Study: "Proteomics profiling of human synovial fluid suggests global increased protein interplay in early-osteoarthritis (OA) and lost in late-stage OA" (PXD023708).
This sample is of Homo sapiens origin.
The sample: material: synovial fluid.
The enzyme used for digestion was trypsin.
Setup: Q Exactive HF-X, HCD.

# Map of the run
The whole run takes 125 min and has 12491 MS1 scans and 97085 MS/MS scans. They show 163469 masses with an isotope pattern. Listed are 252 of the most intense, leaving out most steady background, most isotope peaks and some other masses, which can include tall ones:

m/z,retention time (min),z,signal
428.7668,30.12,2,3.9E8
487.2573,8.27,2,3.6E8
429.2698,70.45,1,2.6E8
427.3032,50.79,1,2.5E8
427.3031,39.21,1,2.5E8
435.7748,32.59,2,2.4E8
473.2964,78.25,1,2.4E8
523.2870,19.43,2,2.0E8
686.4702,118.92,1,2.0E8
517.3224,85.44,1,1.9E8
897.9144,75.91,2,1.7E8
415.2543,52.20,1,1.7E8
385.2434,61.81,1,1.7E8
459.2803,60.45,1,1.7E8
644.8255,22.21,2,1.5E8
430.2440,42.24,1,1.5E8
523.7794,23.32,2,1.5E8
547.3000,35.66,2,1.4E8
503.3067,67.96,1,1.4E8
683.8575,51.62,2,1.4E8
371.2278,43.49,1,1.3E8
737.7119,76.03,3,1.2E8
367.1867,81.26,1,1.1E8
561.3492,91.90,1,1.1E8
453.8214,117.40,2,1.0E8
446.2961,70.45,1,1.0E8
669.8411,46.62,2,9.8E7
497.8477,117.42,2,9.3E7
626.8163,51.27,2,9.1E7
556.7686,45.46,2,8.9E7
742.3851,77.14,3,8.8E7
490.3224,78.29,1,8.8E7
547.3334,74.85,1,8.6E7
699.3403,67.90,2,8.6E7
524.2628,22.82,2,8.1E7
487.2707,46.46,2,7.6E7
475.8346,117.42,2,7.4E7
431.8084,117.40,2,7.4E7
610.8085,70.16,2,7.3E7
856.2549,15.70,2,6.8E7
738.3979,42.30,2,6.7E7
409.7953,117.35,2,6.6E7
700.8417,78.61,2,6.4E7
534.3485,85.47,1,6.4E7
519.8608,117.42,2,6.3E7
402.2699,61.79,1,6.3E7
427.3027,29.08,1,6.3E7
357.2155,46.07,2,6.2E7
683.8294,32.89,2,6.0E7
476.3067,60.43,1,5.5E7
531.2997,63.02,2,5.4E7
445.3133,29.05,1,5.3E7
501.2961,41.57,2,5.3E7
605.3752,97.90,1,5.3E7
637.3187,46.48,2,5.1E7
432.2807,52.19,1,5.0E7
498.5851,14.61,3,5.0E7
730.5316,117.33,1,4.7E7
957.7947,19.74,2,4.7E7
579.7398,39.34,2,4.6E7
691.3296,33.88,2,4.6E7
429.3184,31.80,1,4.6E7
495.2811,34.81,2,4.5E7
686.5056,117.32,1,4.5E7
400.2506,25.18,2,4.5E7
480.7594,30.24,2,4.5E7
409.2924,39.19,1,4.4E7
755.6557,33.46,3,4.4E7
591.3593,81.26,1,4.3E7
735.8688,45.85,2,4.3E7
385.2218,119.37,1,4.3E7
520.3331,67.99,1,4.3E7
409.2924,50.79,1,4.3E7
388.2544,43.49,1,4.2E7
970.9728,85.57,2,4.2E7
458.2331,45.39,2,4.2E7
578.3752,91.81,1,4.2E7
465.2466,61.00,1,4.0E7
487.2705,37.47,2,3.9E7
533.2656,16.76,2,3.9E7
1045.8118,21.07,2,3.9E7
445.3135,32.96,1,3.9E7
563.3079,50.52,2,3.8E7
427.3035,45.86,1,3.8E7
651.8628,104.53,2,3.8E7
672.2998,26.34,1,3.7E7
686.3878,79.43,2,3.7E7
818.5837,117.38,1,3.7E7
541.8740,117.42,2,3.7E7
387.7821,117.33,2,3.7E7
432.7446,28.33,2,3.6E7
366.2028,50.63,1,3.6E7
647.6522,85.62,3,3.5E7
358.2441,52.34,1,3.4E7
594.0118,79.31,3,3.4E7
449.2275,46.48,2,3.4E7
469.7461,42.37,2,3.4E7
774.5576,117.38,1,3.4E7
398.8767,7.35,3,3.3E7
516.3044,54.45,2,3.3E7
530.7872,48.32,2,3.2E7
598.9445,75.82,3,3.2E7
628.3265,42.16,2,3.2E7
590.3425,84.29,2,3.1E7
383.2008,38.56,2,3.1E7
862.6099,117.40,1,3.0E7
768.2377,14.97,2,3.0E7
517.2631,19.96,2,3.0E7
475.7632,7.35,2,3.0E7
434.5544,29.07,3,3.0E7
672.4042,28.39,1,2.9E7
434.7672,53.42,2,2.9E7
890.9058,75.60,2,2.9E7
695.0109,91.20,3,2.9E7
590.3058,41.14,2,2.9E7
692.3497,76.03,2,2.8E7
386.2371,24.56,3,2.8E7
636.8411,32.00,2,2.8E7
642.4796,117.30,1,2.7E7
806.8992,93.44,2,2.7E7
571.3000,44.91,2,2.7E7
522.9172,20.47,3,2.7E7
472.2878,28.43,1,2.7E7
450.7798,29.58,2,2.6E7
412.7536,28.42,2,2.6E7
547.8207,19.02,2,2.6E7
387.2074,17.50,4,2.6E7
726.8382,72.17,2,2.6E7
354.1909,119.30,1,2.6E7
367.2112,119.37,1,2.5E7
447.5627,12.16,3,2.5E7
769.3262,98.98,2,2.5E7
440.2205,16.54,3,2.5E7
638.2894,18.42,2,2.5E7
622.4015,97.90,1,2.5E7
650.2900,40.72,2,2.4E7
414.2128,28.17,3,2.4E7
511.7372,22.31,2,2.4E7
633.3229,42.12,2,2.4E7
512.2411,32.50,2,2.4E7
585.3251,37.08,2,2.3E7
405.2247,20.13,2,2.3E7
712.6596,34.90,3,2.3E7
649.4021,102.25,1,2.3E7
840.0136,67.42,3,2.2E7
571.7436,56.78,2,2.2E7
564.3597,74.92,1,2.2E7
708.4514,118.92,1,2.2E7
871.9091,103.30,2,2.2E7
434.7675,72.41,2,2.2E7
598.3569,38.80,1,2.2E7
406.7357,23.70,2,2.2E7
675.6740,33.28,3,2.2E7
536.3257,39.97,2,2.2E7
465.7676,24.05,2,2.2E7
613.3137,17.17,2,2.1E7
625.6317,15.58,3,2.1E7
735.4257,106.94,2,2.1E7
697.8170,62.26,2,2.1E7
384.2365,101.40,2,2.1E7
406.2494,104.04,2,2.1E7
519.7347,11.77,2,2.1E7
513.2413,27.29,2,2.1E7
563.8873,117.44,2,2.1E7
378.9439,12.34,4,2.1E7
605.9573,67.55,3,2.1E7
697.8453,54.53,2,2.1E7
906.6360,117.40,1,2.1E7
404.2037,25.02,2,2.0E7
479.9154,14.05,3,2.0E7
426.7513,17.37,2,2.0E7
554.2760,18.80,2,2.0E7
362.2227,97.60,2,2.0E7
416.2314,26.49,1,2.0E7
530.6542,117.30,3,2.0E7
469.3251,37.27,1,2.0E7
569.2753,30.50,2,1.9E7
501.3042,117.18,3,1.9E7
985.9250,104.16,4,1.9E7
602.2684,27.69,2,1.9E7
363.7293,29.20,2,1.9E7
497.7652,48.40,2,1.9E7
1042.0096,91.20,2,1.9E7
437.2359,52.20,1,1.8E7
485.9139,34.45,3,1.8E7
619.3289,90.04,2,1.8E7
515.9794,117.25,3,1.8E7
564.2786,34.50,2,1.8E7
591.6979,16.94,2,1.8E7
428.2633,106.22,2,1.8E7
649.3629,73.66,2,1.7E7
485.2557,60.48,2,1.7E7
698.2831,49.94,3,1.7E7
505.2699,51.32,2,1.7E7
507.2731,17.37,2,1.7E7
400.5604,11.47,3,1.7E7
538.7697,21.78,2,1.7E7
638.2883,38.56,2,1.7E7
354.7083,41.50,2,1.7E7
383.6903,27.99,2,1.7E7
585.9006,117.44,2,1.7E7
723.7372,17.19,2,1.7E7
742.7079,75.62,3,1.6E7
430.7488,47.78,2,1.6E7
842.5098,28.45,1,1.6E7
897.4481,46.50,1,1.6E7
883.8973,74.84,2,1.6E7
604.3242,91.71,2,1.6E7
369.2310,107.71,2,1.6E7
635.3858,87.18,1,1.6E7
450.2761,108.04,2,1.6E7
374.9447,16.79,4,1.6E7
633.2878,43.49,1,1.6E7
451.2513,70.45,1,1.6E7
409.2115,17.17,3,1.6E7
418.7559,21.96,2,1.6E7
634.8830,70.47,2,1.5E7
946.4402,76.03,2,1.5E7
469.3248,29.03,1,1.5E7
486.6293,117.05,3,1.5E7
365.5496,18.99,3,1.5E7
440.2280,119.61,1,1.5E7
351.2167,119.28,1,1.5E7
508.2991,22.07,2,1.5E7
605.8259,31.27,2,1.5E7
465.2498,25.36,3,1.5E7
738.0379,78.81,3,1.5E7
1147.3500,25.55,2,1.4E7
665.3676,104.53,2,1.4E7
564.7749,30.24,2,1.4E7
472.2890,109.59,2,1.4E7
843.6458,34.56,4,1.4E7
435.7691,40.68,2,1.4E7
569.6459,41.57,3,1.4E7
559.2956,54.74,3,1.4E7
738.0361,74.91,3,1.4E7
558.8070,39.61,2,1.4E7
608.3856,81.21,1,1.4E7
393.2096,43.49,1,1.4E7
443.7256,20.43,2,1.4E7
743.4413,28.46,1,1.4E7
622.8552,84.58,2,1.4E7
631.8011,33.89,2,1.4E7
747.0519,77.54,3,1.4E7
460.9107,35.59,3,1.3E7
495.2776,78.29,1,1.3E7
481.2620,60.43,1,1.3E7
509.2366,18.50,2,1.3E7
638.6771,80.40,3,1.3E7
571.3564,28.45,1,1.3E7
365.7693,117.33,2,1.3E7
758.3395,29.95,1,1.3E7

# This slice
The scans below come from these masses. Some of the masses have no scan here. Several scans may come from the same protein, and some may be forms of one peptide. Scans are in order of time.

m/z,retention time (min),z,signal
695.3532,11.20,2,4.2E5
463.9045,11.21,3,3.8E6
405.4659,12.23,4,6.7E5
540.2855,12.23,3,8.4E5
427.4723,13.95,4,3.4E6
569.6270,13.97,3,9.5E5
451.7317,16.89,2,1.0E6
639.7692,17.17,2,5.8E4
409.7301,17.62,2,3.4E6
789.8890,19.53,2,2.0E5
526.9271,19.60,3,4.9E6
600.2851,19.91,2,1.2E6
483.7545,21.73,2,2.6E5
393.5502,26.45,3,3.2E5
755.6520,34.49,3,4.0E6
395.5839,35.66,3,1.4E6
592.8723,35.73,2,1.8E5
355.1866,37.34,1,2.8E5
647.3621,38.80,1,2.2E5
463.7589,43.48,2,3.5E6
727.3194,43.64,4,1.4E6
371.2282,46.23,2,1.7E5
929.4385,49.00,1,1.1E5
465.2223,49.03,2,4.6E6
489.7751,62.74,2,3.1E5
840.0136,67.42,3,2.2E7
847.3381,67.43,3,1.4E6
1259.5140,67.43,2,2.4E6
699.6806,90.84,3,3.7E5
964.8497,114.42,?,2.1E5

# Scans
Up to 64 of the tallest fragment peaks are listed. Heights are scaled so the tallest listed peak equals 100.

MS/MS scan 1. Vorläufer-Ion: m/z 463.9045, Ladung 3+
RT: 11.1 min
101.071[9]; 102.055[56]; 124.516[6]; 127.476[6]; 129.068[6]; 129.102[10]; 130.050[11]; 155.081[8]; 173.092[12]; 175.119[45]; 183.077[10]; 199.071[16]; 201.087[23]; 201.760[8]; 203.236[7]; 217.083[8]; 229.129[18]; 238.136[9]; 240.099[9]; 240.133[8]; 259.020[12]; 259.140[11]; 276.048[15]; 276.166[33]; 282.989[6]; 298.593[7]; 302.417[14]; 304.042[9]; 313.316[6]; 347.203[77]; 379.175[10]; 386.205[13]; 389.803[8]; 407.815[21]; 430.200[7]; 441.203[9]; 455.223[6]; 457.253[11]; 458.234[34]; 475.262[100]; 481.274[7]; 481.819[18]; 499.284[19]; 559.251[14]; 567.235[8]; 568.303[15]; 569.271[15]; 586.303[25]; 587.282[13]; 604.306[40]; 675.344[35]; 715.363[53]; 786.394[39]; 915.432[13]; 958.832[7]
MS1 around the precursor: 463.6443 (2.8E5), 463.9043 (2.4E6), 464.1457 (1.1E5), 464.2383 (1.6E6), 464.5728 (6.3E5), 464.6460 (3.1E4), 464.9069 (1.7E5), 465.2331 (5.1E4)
Peak identities:
175.119  y1
276.166  y2
347.203  y3
475.262  y4
238.136  y4^2+
604.306  y5
675.344  y6
386.205  b3
499.284  b4
715.363  b6
786.394  b7
915.432  b8
259.140  y2-NH3
457.253  y4-H2O
229.129  y4-H2O^2+
586.303  y5-H2O
587.282  y5-NH3
240.133  b2-NH3
481.274  b4-H2O
568.303  b5-H2O
458.234  precursor-NH3^3+
155.081  int. AT-H2O
173.092  int. AT
183.077  int. EA-H2O
199.071  int. SE-H2O
201.087  int. EA
217.083  int. SE
101.071  immonium Q
102.055  immonium E
Possible identities:
  KQELSEAEQATR | firm
Source protein: Complement C3 (C3, P01024)

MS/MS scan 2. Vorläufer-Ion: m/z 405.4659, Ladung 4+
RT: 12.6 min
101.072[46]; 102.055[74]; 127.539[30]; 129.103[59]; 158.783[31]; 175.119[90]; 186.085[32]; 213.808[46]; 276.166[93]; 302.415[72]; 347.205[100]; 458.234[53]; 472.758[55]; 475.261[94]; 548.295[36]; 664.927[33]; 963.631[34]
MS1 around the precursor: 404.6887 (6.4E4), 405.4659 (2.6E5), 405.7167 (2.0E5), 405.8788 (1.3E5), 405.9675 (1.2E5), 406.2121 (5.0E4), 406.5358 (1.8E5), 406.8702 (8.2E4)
Against scan 1, this peptide measures about 229.14 Da heavier. Recurring here: scan 1's y1, y2, y3 and y4.
Peak identities:
175.119  y1
276.166  y2
347.205  y3
475.261  y4
472.758  b8^2+
458.234  y4-NH3
101.072  immonium Q
102.055  immonium E
Possible identities:
  TKKQELSEAEQATR | good
Source protein: Complement C3 (C3, P01024)

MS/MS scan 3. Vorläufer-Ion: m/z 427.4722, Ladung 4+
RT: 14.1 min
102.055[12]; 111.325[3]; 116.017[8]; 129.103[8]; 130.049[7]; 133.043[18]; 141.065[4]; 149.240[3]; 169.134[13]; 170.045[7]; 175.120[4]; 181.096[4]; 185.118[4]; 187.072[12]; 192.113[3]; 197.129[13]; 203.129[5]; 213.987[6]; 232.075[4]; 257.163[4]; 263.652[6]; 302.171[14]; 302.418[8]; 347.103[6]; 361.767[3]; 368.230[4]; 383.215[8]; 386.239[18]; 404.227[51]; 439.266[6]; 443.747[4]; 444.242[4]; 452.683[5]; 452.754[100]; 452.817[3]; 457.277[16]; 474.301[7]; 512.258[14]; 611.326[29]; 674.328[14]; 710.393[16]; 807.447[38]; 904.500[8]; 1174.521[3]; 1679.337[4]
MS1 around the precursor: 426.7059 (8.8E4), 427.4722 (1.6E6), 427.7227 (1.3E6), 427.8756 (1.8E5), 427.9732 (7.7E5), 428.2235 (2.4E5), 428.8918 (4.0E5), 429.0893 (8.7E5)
Peak identities:
175.120  y1
383.215  y3
192.113  y3^2+
512.258  y4
611.326  y5
710.393  y6
807.447  y7
404.227  y7^2+
904.500  y8
452.754  y8^2+
302.171  y8^3+
386.239  b4
457.277  b5
674.328  b7
443.747  y8-H2O^2+
444.242  y8-NH3^2+
368.230  b4-H2O
439.266  b5-H2O
169.134  int. PV-CO
187.072  int. GE
197.129  int. PV
232.075  int. AC(cam)
347.103  int. C(cam)GE
102.055  immonium E
133.043  immonium C(cam)
Possible identities:
  KGTVAC(cam)GEPPVVEHAR | firm
Source protein: Aggrecan core protein (ACAN, P16112)

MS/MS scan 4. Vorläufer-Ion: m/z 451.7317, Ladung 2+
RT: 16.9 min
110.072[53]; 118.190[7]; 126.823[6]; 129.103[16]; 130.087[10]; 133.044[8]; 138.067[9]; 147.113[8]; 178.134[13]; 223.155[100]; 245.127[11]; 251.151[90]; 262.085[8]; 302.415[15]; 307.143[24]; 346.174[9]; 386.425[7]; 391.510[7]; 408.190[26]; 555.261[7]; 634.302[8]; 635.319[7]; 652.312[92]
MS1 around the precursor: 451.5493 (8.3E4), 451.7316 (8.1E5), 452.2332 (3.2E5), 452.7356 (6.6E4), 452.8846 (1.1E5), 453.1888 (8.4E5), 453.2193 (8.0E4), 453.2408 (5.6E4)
Peak identities:
147.113  y1
307.143  y2
408.190  y3
555.261  y4
652.312  y5
251.151  b2
129.103  y1-H2O
130.087  y1-NH3
634.302  y5-H2O
223.155  a2
245.127  int. PF
262.085  int. TC(cam)
346.174  int. PFT
110.072  immonium H
133.044  immonium C(cam)
Possible identities:
  HLPFTC(cam)K | firm
Source protein: Aggrecan core protein (ACAN, P16112)

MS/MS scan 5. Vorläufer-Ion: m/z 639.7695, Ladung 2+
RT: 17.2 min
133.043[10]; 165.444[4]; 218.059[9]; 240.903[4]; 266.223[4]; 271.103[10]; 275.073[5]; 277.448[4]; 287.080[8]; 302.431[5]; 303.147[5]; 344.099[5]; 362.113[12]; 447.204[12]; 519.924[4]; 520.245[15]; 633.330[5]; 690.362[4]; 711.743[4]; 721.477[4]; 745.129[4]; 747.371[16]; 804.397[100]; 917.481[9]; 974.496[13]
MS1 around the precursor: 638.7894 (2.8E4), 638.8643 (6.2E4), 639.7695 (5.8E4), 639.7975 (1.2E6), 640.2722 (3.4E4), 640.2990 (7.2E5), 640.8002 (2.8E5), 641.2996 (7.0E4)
Peak identities: no ion series assigned
Possible identities: no peptide assigned
Some peaks fit a peptide that may have been co-isolated: GSC(cam)GIGGGIGGGSSR (2+, m/z 639.80): b4 362.113, y6 520.245, y7 633.330, y9 747.371, y10 804.397, y11 917.481, y12 974.496

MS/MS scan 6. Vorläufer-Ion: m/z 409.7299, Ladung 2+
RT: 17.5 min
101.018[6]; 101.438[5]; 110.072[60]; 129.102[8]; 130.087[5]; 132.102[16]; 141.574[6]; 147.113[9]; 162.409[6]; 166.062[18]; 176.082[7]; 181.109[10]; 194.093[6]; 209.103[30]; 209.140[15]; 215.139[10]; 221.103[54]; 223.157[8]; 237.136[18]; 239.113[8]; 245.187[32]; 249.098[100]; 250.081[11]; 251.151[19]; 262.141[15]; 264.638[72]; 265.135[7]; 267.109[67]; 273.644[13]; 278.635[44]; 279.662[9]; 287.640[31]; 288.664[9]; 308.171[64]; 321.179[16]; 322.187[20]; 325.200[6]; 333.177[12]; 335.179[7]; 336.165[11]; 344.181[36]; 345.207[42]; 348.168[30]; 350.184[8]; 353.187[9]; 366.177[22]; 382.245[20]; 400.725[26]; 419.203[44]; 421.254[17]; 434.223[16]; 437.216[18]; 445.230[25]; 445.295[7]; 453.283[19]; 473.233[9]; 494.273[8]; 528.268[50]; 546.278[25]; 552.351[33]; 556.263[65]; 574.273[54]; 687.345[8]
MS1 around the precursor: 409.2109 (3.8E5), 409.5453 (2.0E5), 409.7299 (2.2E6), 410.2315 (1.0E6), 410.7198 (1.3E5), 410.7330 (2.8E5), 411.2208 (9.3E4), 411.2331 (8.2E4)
Peak identities:
132.102  y1
245.187  y2
382.245  y3
453.283  y4
552.351  y5
345.207  y6^2+
267.109  b2
366.177  b3
437.216  b4
574.273  b5
287.640  b5^2+
344.181  b6^2+
249.098  b2-H2O
348.168  b3-H2O
419.203  b4-H2O
556.263  b5-H2O
278.635  b5-H2O^2+
335.179  b6-H2O^2+
239.113  a2
546.278  a5
400.725  precursor-H2O^2+
181.109  int. AH-CO
209.103  int. AH
209.140  int. HV-CO
223.157  int. HL-CO
237.136  int. HV
251.151  int. HL
308.171  int. HVA
322.187  int. AHL
421.254  int. VAHL
445.230  int. HVAH
110.072  immonium H
Possible identities:
  EHVAHLL | firm
Source protein: Alpha-1-acid glycoprotein 2 (ORM2, P19652)

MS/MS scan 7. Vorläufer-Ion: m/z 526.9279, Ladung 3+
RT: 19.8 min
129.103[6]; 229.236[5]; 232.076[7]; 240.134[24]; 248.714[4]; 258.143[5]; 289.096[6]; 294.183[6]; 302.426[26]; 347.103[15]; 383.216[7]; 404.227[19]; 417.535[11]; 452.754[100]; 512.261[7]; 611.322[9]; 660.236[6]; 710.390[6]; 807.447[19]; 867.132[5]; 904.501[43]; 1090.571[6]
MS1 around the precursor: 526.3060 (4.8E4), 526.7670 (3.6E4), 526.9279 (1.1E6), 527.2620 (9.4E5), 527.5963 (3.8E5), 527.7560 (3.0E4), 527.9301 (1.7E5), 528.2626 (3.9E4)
Compared with scan 3, this peptide measures about 128.10 Da lighter. Shared peaks include scan 3's y3, y4, y5, y6, y7, y7^2+, y8 and y8^2+. Shifted by that mass: scan 3's b4 to 258.143 (b3 here).
Peak identities:
383.216  y3
512.261  y4
611.322  y5
710.390  y6
807.447  y7
404.227  y7^2+
904.501  y8
452.754  y8^2+
1090.571  y10
258.143  b3
240.134  b3-H2O
232.076  int. AC(cam)
289.096  int. AC(cam)G
294.183  int. PPV
347.103  int. C(cam)GE
Possible identities:
  GTVAC(cam)GEPPVVEHAR | firm
Source protein: Aggrecan core protein (ACAN, P16112)

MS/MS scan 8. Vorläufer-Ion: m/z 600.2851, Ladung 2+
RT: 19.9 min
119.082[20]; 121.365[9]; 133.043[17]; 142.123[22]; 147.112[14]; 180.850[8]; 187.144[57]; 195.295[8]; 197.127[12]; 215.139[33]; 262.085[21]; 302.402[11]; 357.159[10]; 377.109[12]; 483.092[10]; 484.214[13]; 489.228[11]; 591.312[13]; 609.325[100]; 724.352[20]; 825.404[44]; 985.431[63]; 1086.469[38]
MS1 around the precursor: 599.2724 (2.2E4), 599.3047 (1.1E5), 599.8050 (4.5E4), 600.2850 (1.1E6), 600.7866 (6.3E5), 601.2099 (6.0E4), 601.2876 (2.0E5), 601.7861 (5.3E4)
Peak identities:
147.112  y1
609.325  y5
724.352  y6
825.404  y7
985.431  y8
1086.469  y9
215.139  b2
591.312  y5-H2O
484.214  y8-H2O^2+
197.127  b2-H2O
357.159  b3-H2O
187.144  a2
262.085  int. TC(cam)
133.043  immonium C(cam)
Possible identities:
  ITC(cam)TDPTTYK | firm
Source protein: Aggrecan core protein (ACAN, P16112)

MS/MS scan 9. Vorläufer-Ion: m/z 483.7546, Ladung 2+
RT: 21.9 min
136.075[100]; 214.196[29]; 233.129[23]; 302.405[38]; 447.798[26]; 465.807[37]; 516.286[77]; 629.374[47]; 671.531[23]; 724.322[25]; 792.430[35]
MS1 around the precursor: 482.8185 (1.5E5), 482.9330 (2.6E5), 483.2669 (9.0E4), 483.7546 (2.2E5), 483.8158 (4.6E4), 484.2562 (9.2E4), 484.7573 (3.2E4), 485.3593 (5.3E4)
Peak identities:
516.286  y4
629.374  y5
792.430  y6
136.075  immonium Y
Possible identities:
  SSYLNVQR | good
Source protein: Alpha-1-acid glycoprotein 2 (ORM2, P19652)

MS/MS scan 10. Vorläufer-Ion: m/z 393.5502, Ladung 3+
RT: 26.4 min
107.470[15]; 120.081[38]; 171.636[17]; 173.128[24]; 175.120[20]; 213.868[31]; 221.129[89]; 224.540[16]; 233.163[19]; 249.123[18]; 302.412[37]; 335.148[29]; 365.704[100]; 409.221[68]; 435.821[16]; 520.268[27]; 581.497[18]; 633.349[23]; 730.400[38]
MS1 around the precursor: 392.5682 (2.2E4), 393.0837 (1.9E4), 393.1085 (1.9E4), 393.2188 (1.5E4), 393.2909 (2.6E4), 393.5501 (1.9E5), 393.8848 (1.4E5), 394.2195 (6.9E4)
Peak identities:
175.120  y1
335.148  y2
520.268  y3
633.349  y4
730.400  y5
365.704  y5^2+
409.221  y6^2+
249.123  b2
221.129  a2
120.081  immonium F
Possible identities:
  TFISPIK(cam)C(cam)R | good
Source protein: Complement C3 (C3, P01024)

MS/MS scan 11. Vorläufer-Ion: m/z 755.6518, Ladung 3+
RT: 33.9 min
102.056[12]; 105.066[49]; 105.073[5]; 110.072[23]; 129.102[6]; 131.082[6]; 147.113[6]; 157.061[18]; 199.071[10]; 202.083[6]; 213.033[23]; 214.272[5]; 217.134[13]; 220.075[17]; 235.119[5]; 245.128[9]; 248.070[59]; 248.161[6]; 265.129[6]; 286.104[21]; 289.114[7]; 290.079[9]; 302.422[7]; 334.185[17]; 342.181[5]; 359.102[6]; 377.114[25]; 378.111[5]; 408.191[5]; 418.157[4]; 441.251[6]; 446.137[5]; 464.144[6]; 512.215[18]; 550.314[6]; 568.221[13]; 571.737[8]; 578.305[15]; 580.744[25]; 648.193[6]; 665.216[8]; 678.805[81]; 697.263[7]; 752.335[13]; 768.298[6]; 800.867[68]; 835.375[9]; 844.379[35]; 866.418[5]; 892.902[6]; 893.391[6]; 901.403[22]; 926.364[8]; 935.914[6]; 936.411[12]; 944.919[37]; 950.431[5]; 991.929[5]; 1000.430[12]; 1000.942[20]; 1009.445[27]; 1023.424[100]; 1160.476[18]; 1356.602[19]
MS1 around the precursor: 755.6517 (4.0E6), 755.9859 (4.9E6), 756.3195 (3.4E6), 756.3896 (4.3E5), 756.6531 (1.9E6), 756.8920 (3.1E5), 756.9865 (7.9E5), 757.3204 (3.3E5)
Peak identities:
147.113  y1
248.161  y2
408.191  y3
568.221  y4
697.263  y5
768.298  y6
926.364  y8
1023.424  y9
512.215  y9^2+
1160.476  y10
580.744  y10^2+
1356.602  y12
678.805  y12^2+
752.335  y13^2+
800.867  y14^2+
844.379  y15^2+
901.403  y16^2+
944.919  y17^2+
1009.445  y18^2+
248.070  b2
377.114  b3
464.144  b4
665.216  b6
129.102  y1-H2O
571.737  y10-H2O^2+
835.375  y15-H2O^2+
935.914  y17-H2O^2+
936.411  y17-NH3^2+
1000.430  y18-H2O^2+
359.102  b3-H2O
446.137  b4-H2O
648.193  b6-NH3
220.075  a2
202.083  int. SN
217.134  int. PF-CO
235.119  int. HP
245.128  int. PF
289.114  int. SNS
290.079  int. C(cam)E
334.185  int. PVH
342.181  int. PFP
418.157  int. ESNS
441.251  int. PFPV
578.305  int. PFPVH
102.056  immonium E
110.072  immonium H
Possible identities:
  SC(cam)ESNSPFPVHPGTAEC(cam)C(cam)TK | firm
Source protein: Vitamin D-binding protein (GC, P02774)

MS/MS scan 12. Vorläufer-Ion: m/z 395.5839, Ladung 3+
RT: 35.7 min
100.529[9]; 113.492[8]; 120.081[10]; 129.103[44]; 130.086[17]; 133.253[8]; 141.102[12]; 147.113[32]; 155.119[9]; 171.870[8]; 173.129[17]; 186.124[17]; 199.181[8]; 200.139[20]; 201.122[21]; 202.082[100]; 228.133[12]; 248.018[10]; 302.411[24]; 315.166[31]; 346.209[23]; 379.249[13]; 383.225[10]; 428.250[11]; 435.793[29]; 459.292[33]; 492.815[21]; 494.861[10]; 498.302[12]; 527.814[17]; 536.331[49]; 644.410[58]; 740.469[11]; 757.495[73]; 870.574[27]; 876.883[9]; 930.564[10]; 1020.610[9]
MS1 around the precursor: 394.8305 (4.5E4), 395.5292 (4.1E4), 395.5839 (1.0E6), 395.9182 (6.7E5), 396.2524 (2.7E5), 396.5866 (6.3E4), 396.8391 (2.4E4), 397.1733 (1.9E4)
Peak identities:
147.113  y1
346.209  y3
459.292  y4
644.410  y5
757.495  y6
379.249  y6^2+
870.574  y7
435.793  y7^2+
492.815  y8^2+
536.331  y9^2+
201.122  b2
315.166  b3
428.250  b4
129.103  y1-H2O
130.086  y1-NH3
740.469  y6-NH3
527.814  y9-NH3^2+
1020.610  b9-H2O
173.129  a2
200.139  int. NL-CO
202.082  int. SN
228.133  int. NL
498.302  int. K(cam)LAQ
Possible identities:
  LSNLIK(cam)LAQK | good
Source protein: Vitamin D-binding protein (GC, P02774)

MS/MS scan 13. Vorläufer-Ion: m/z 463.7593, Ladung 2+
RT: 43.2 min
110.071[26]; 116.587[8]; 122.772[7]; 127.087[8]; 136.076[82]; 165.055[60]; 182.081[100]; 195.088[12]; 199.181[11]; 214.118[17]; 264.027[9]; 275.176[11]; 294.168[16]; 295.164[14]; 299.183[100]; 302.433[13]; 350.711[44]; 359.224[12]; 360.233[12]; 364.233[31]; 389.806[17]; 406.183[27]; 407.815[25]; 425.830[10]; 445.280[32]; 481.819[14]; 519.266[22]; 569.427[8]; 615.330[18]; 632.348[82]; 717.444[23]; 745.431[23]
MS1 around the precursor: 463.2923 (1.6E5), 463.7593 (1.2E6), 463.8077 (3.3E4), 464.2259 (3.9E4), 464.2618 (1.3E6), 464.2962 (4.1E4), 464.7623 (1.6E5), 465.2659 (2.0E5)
Peak identities: no ion series assigned
Possible identities: no confident match

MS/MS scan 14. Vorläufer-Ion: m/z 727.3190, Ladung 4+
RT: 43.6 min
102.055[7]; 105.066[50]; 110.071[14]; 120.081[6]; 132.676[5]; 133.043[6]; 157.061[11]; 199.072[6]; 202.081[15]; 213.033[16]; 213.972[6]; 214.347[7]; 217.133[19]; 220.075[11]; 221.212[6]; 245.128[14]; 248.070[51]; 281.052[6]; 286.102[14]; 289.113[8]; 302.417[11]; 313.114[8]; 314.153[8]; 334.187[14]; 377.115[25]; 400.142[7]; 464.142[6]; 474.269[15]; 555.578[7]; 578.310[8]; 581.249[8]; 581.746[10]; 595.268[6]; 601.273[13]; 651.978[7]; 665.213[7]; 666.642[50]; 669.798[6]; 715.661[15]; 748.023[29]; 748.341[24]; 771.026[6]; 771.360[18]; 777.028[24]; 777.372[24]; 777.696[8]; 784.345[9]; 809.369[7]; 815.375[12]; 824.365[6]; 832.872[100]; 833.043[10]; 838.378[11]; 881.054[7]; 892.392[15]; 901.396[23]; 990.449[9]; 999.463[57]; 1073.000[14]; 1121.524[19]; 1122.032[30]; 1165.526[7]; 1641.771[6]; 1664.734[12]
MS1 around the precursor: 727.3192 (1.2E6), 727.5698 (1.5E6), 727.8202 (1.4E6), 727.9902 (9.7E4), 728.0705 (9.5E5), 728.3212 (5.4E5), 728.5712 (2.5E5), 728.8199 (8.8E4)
Relative to scan 11, this peptide measures about 641.31 Da heavier. Shared peaks include scan 11's b2, b3, b4 and b6. Moved by the same mass, divided by the ion's charge: scan 11's y9 to 1664.734 (y14 here), y9^2+ to 832.872 (y14^2+ here), y10^2+ to 901.396 (y15^2+ here), y12^2+ to 999.463 (y17^2+ here), y13^2+ to 1073.000 (y18^2+ here).
Peak identities:
474.269  y4
669.798  y10^2+
784.345  y13^2+
1664.734  y14
832.872  y14^2+
555.578  y14^3+
901.396  y15^2+
601.273  y15^3+
999.463  y17^2+
666.642  y17^3+
1073.000  y18^2+
715.661  y18^3+
1121.524  y19^2+
748.023  y19^3+
777.028  y20^3+
248.070  b2
377.115  b3
464.142  b4
665.213  b6
824.365  y14-NH3^2+
892.392  y15-H2O^2+
990.449  y17-H2O^2+
220.075  a2
202.081  int. SN
217.133  int. PF-CO
245.128  int. PF
289.113  int. SNS
334.187  int. PVH
578.310  int. PFPVH
102.055  immonium E
110.071  immonium H
120.081  immonium F
133.043  immonium C(cam)
1122.032  y19^2+ iso1
Possible identities:
  SC(cam)ESNSPFPVHPGTAEC(cam)C(cam)TK(cam)EGLER | tentative
  SC(cam)ESNSPFPVHPGTAEC(cam)C(cam)TKE(cam)GLER | speculative
  SC(cam)ESNSPFPVHPGTAE(cam)C(cam)C(cam)TKEGLER | speculative
The peaks do not settle the modification site.
Source protein: Vitamin D-binding protein (GC, P02774), if the peptide is right

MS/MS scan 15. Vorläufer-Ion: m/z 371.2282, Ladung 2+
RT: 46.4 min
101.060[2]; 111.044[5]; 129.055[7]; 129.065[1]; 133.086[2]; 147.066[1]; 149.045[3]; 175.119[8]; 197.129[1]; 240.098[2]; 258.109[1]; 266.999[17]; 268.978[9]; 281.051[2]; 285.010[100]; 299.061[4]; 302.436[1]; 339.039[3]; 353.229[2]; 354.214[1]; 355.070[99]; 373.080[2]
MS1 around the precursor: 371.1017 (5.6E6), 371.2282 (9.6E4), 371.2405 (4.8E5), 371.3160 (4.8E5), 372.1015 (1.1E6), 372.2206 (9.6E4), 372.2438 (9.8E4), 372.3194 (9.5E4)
Peak identities:
175.119  y1
129.065  b2
354.214  b4
Possible identities:
  AGKPGRR | tentative
Source protein: Collagen alpha-1(V) chain (COL5A1, P20908), if the peptide is right

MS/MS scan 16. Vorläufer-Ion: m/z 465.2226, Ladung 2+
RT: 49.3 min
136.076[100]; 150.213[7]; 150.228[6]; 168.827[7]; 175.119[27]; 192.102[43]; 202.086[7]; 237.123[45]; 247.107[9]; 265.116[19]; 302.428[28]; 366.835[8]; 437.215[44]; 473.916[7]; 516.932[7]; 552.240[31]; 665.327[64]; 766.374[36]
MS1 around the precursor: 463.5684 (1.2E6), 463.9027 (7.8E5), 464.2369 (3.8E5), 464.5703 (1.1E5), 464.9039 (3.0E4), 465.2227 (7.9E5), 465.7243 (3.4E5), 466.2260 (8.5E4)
Peak identities:
175.119  y1
437.215  y3
552.240  y4
665.327  y5
766.374  y6
265.116  b2
247.107  b2-H2O
237.123  a2
136.076  immonium Y
Possible identities:
  YTLDFDR | firm
Source protein: Aggrecan core protein (ACAN, P16112)

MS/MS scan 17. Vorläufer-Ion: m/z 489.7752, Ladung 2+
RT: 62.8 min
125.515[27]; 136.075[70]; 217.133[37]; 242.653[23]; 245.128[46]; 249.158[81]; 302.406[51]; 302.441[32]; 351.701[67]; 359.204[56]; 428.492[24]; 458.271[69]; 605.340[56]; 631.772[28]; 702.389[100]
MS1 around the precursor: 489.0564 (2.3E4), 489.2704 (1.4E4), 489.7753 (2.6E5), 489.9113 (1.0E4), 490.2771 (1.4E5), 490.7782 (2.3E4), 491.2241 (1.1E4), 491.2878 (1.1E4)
Peak identities:
359.204  y3
458.271  y4
605.340  y5
702.389  y6
351.701  y6^2+
245.128  y2-NH3
249.158  a2
136.075  immonium Y
Possible identities:
  YLPFVPSR | firm
Source protein: Fibromodulin (FMOD, Q06828)

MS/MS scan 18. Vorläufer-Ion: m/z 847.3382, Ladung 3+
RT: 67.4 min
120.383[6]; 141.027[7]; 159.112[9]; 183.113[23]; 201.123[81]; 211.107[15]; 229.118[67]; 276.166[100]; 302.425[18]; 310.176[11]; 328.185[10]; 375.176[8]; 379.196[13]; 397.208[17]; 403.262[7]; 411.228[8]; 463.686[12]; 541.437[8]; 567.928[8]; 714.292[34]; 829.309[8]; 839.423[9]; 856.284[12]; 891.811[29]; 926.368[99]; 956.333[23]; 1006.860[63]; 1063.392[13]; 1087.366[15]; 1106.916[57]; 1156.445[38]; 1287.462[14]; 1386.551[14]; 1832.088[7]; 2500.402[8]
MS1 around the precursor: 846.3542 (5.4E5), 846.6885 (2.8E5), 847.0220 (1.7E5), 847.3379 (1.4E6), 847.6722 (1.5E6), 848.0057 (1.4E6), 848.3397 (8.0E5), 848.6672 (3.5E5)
Peak identities:
276.166  y2
714.292  y5
829.309  y6
926.368  y7
463.686  y7^2+
1063.392  y8
856.284  y14^2+
891.811  y15^2+
956.333  y16^2+
1006.860  y17^2+
1106.916  y19^2+
1156.445  y20^2+
229.118  b2
328.185  b3
211.107  b2-H2O
310.176  b3-H2O
397.208  b4-H2O
201.123  a2
Possible identities:
  EVVSLTEAC(cam)C(cam)AEGADPDC(cam)YDTR, carrying a sodium ion in place of a proton (+21.982 Da) at an undetermined site | good
Source protein: Vitamin D-binding protein (GC, P02774)

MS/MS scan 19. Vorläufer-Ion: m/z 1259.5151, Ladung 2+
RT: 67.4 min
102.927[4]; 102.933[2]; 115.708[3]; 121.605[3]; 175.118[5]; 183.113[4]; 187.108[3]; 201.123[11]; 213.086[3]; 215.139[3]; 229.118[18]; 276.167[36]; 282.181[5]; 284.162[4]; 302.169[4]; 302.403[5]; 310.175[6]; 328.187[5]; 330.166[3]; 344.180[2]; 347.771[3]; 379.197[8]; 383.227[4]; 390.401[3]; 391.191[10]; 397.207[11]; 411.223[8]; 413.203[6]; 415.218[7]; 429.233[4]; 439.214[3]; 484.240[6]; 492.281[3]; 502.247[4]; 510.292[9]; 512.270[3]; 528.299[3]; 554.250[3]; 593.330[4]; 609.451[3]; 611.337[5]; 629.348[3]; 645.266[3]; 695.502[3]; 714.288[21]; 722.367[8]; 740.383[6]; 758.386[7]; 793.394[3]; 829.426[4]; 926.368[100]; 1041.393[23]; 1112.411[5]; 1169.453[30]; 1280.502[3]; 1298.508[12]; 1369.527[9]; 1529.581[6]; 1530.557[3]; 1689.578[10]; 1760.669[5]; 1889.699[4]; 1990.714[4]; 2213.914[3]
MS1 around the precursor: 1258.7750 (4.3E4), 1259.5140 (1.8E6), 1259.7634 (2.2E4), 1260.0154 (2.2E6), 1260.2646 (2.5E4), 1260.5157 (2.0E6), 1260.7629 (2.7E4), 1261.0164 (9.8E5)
Against scan 18, this peptide measures about 21.98 Da lighter. The peaks in common include scan 18's b2, b3, y2, y5 and y7. Moved by the same mass: that scan's y8 to 1041.393.
Peak identities:
175.118  y1
276.167  y2
391.191  y3
554.250  y4
714.288  y5
926.368  y7
1041.393  y8
1112.411  y9
1169.453  y10
1298.508  y11
1369.527  y12
1529.581  y13
1689.578  y14
1889.699  y16
1990.714  y17
229.118  b2
328.187  b3
415.218  b4
528.299  b5
629.348  b6
758.386  b7
829.426  b8
1280.502  y11-H2O
310.175  b3-H2O
397.207  b4-H2O
510.292  b5-H2O
611.337  b6-H2O
740.383  b7-H2O
201.123  a2
187.108  int. VS
213.086  int. DP
215.139  int. LT
284.162  int. SLT-H2O
302.169  int. SLT
344.180  int. LTE
Possible identities:
  EVVSLTEAC(cam)C(cam)AEGADPDC(cam)YDTR | firm
Source protein: Vitamin D-binding protein (GC, P02774)

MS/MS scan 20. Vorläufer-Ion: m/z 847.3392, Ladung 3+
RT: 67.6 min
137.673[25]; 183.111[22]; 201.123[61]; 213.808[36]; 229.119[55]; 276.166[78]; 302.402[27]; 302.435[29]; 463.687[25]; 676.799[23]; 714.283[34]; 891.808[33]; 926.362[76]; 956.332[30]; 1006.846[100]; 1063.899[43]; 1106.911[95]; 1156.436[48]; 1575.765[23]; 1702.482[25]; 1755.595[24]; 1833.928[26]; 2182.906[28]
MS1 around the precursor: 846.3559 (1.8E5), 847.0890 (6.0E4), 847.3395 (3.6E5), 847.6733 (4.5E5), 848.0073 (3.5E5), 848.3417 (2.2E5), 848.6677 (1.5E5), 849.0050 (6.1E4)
Peak identities:
276.166  y2
714.283  y5
926.362  y7
463.687  y7^2+
891.808  y15^2+
956.332  y16^2+
1006.846  y17^2+
1106.911  y19^2+
1156.436  y20^2+
229.119  b2
201.123  a2
Possible identities:
  EVVSLTEAC(cam)C(cam)AEGADPDC(cam)YDTR + a sodium ion in place of a proton (+21.982 Da) (site open) | tentative
Source protein: Vitamin D-binding protein (GC, P02774), if the peptide is right

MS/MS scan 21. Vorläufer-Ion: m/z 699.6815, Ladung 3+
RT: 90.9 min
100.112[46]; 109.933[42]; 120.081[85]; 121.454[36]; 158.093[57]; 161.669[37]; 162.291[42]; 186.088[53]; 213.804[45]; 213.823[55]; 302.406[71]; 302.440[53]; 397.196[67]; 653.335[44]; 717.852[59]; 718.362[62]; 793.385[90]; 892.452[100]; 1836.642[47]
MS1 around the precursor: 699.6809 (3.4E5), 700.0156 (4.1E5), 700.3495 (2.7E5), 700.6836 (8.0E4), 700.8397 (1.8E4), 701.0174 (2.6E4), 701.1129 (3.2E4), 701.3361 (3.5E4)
Peak identities:
793.385  b7
397.196  b7^2+
892.452  b8
717.852  b13^2+
158.093  int. NA-CO
186.088  int. NA
120.081  immonium F
Possible identities:
  LGEHNIEVLEGNEQFINAA | tentative
Source protein: Serine protease 1 (PRSS1, P07477) (or a close relative), if the peptide is right

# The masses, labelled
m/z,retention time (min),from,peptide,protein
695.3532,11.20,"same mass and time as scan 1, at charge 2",KQELSEAEQATR,C3
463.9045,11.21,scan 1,KQELSEAEQATR,C3
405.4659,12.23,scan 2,TKKQELSEAEQATR,C3
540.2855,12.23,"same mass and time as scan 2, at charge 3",TKKQELSEAEQATR,C3
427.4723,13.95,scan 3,KGTVAC(cam)GEPPVVEHAR,ACAN
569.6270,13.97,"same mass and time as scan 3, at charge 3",KGTVAC(cam)GEPPVVEHAR,ACAN
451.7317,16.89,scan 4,HLPFTC(cam)K,ACAN
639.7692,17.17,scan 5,unlabelled,-
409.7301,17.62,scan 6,EHVAHLL,ORM2
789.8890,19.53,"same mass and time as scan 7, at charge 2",GTVAC(cam)GEPPVVEHAR,ACAN
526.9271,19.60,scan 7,GTVAC(cam)GEPPVVEHAR,ACAN
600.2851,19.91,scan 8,ITC(cam)TDPTTYK,ACAN
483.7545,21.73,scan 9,SSYLNVQR,ORM2
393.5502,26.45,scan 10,TFISPIK(cam)C(cam)R,C3
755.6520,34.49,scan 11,SC(cam)ESNSPFPVHPGTAEC(cam)C(cam)TK,GC
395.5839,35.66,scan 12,LSNLIK(cam)LAQK,GC
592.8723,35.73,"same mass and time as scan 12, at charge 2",LSNLIK(cam)LAQK,GC
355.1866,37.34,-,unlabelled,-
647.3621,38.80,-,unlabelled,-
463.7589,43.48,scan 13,unlabelled,-
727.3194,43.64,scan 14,SC(cam)ESNSPFPVHPGTAEC(cam)C(cam)TK(cam)EGLER (uncertain),"GC, if the peptide is right"
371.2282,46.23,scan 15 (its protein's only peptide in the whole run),AGKPGRR (only a guess),"COL5A1, if the peptide is right (rests on one peptide)"
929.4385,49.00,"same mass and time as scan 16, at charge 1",YTLDFDR,ACAN
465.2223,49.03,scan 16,YTLDFDR,ACAN
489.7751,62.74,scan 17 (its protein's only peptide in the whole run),YLPFVPSR,FMOD (rests on one peptide)
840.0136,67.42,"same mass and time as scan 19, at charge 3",EVVSLTEAC(cam)C(cam)AEGADPDC(cam)YDTR,GC
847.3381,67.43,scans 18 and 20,"EVVSLTEAC(cam)C(cam)AEGADPDC(cam)YDTR, carrying a sodium ion in place of a proton (+21.982 Da) at an undetermined site",GC
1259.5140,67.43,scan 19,EVVSLTEAC(cam)C(cam)AEGADPDC(cam)YDTR,GC
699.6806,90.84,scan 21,LGEHNIEVLEGNEQFINAA (uncertain),"PRSS1 (or a close relative), if the peptide is right"
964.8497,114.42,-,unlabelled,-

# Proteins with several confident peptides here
- Scans 1, 2 and 10: 3 peptides of Complement C3 (C3, P01024). These scans cover residues 426-439 and 1583-1591 of its 1663 residues.
- Scans 3, 4, 7, 8 and 16: 5 peptides of Aggrecan core protein (ACAN, P16112). These scans cover residues 164-170, 2435-2457 and 2501-2510 of its 2530 residues.
- Scans 6 and 9: 2 peptides of Alpha-1-acid glycoprotein 2 (ORM2, P19652). These scans cover residues 94-101 and 114-120 of its 201 residues.
- Scans 11, 12, 18 and 19: 3 peptides of Vitamin D-binding protein (GC, P02774). These scans cover residues 66-87, 95-114 and 233-242 of its 474 residues. Scans 14 and 20 may belong here too.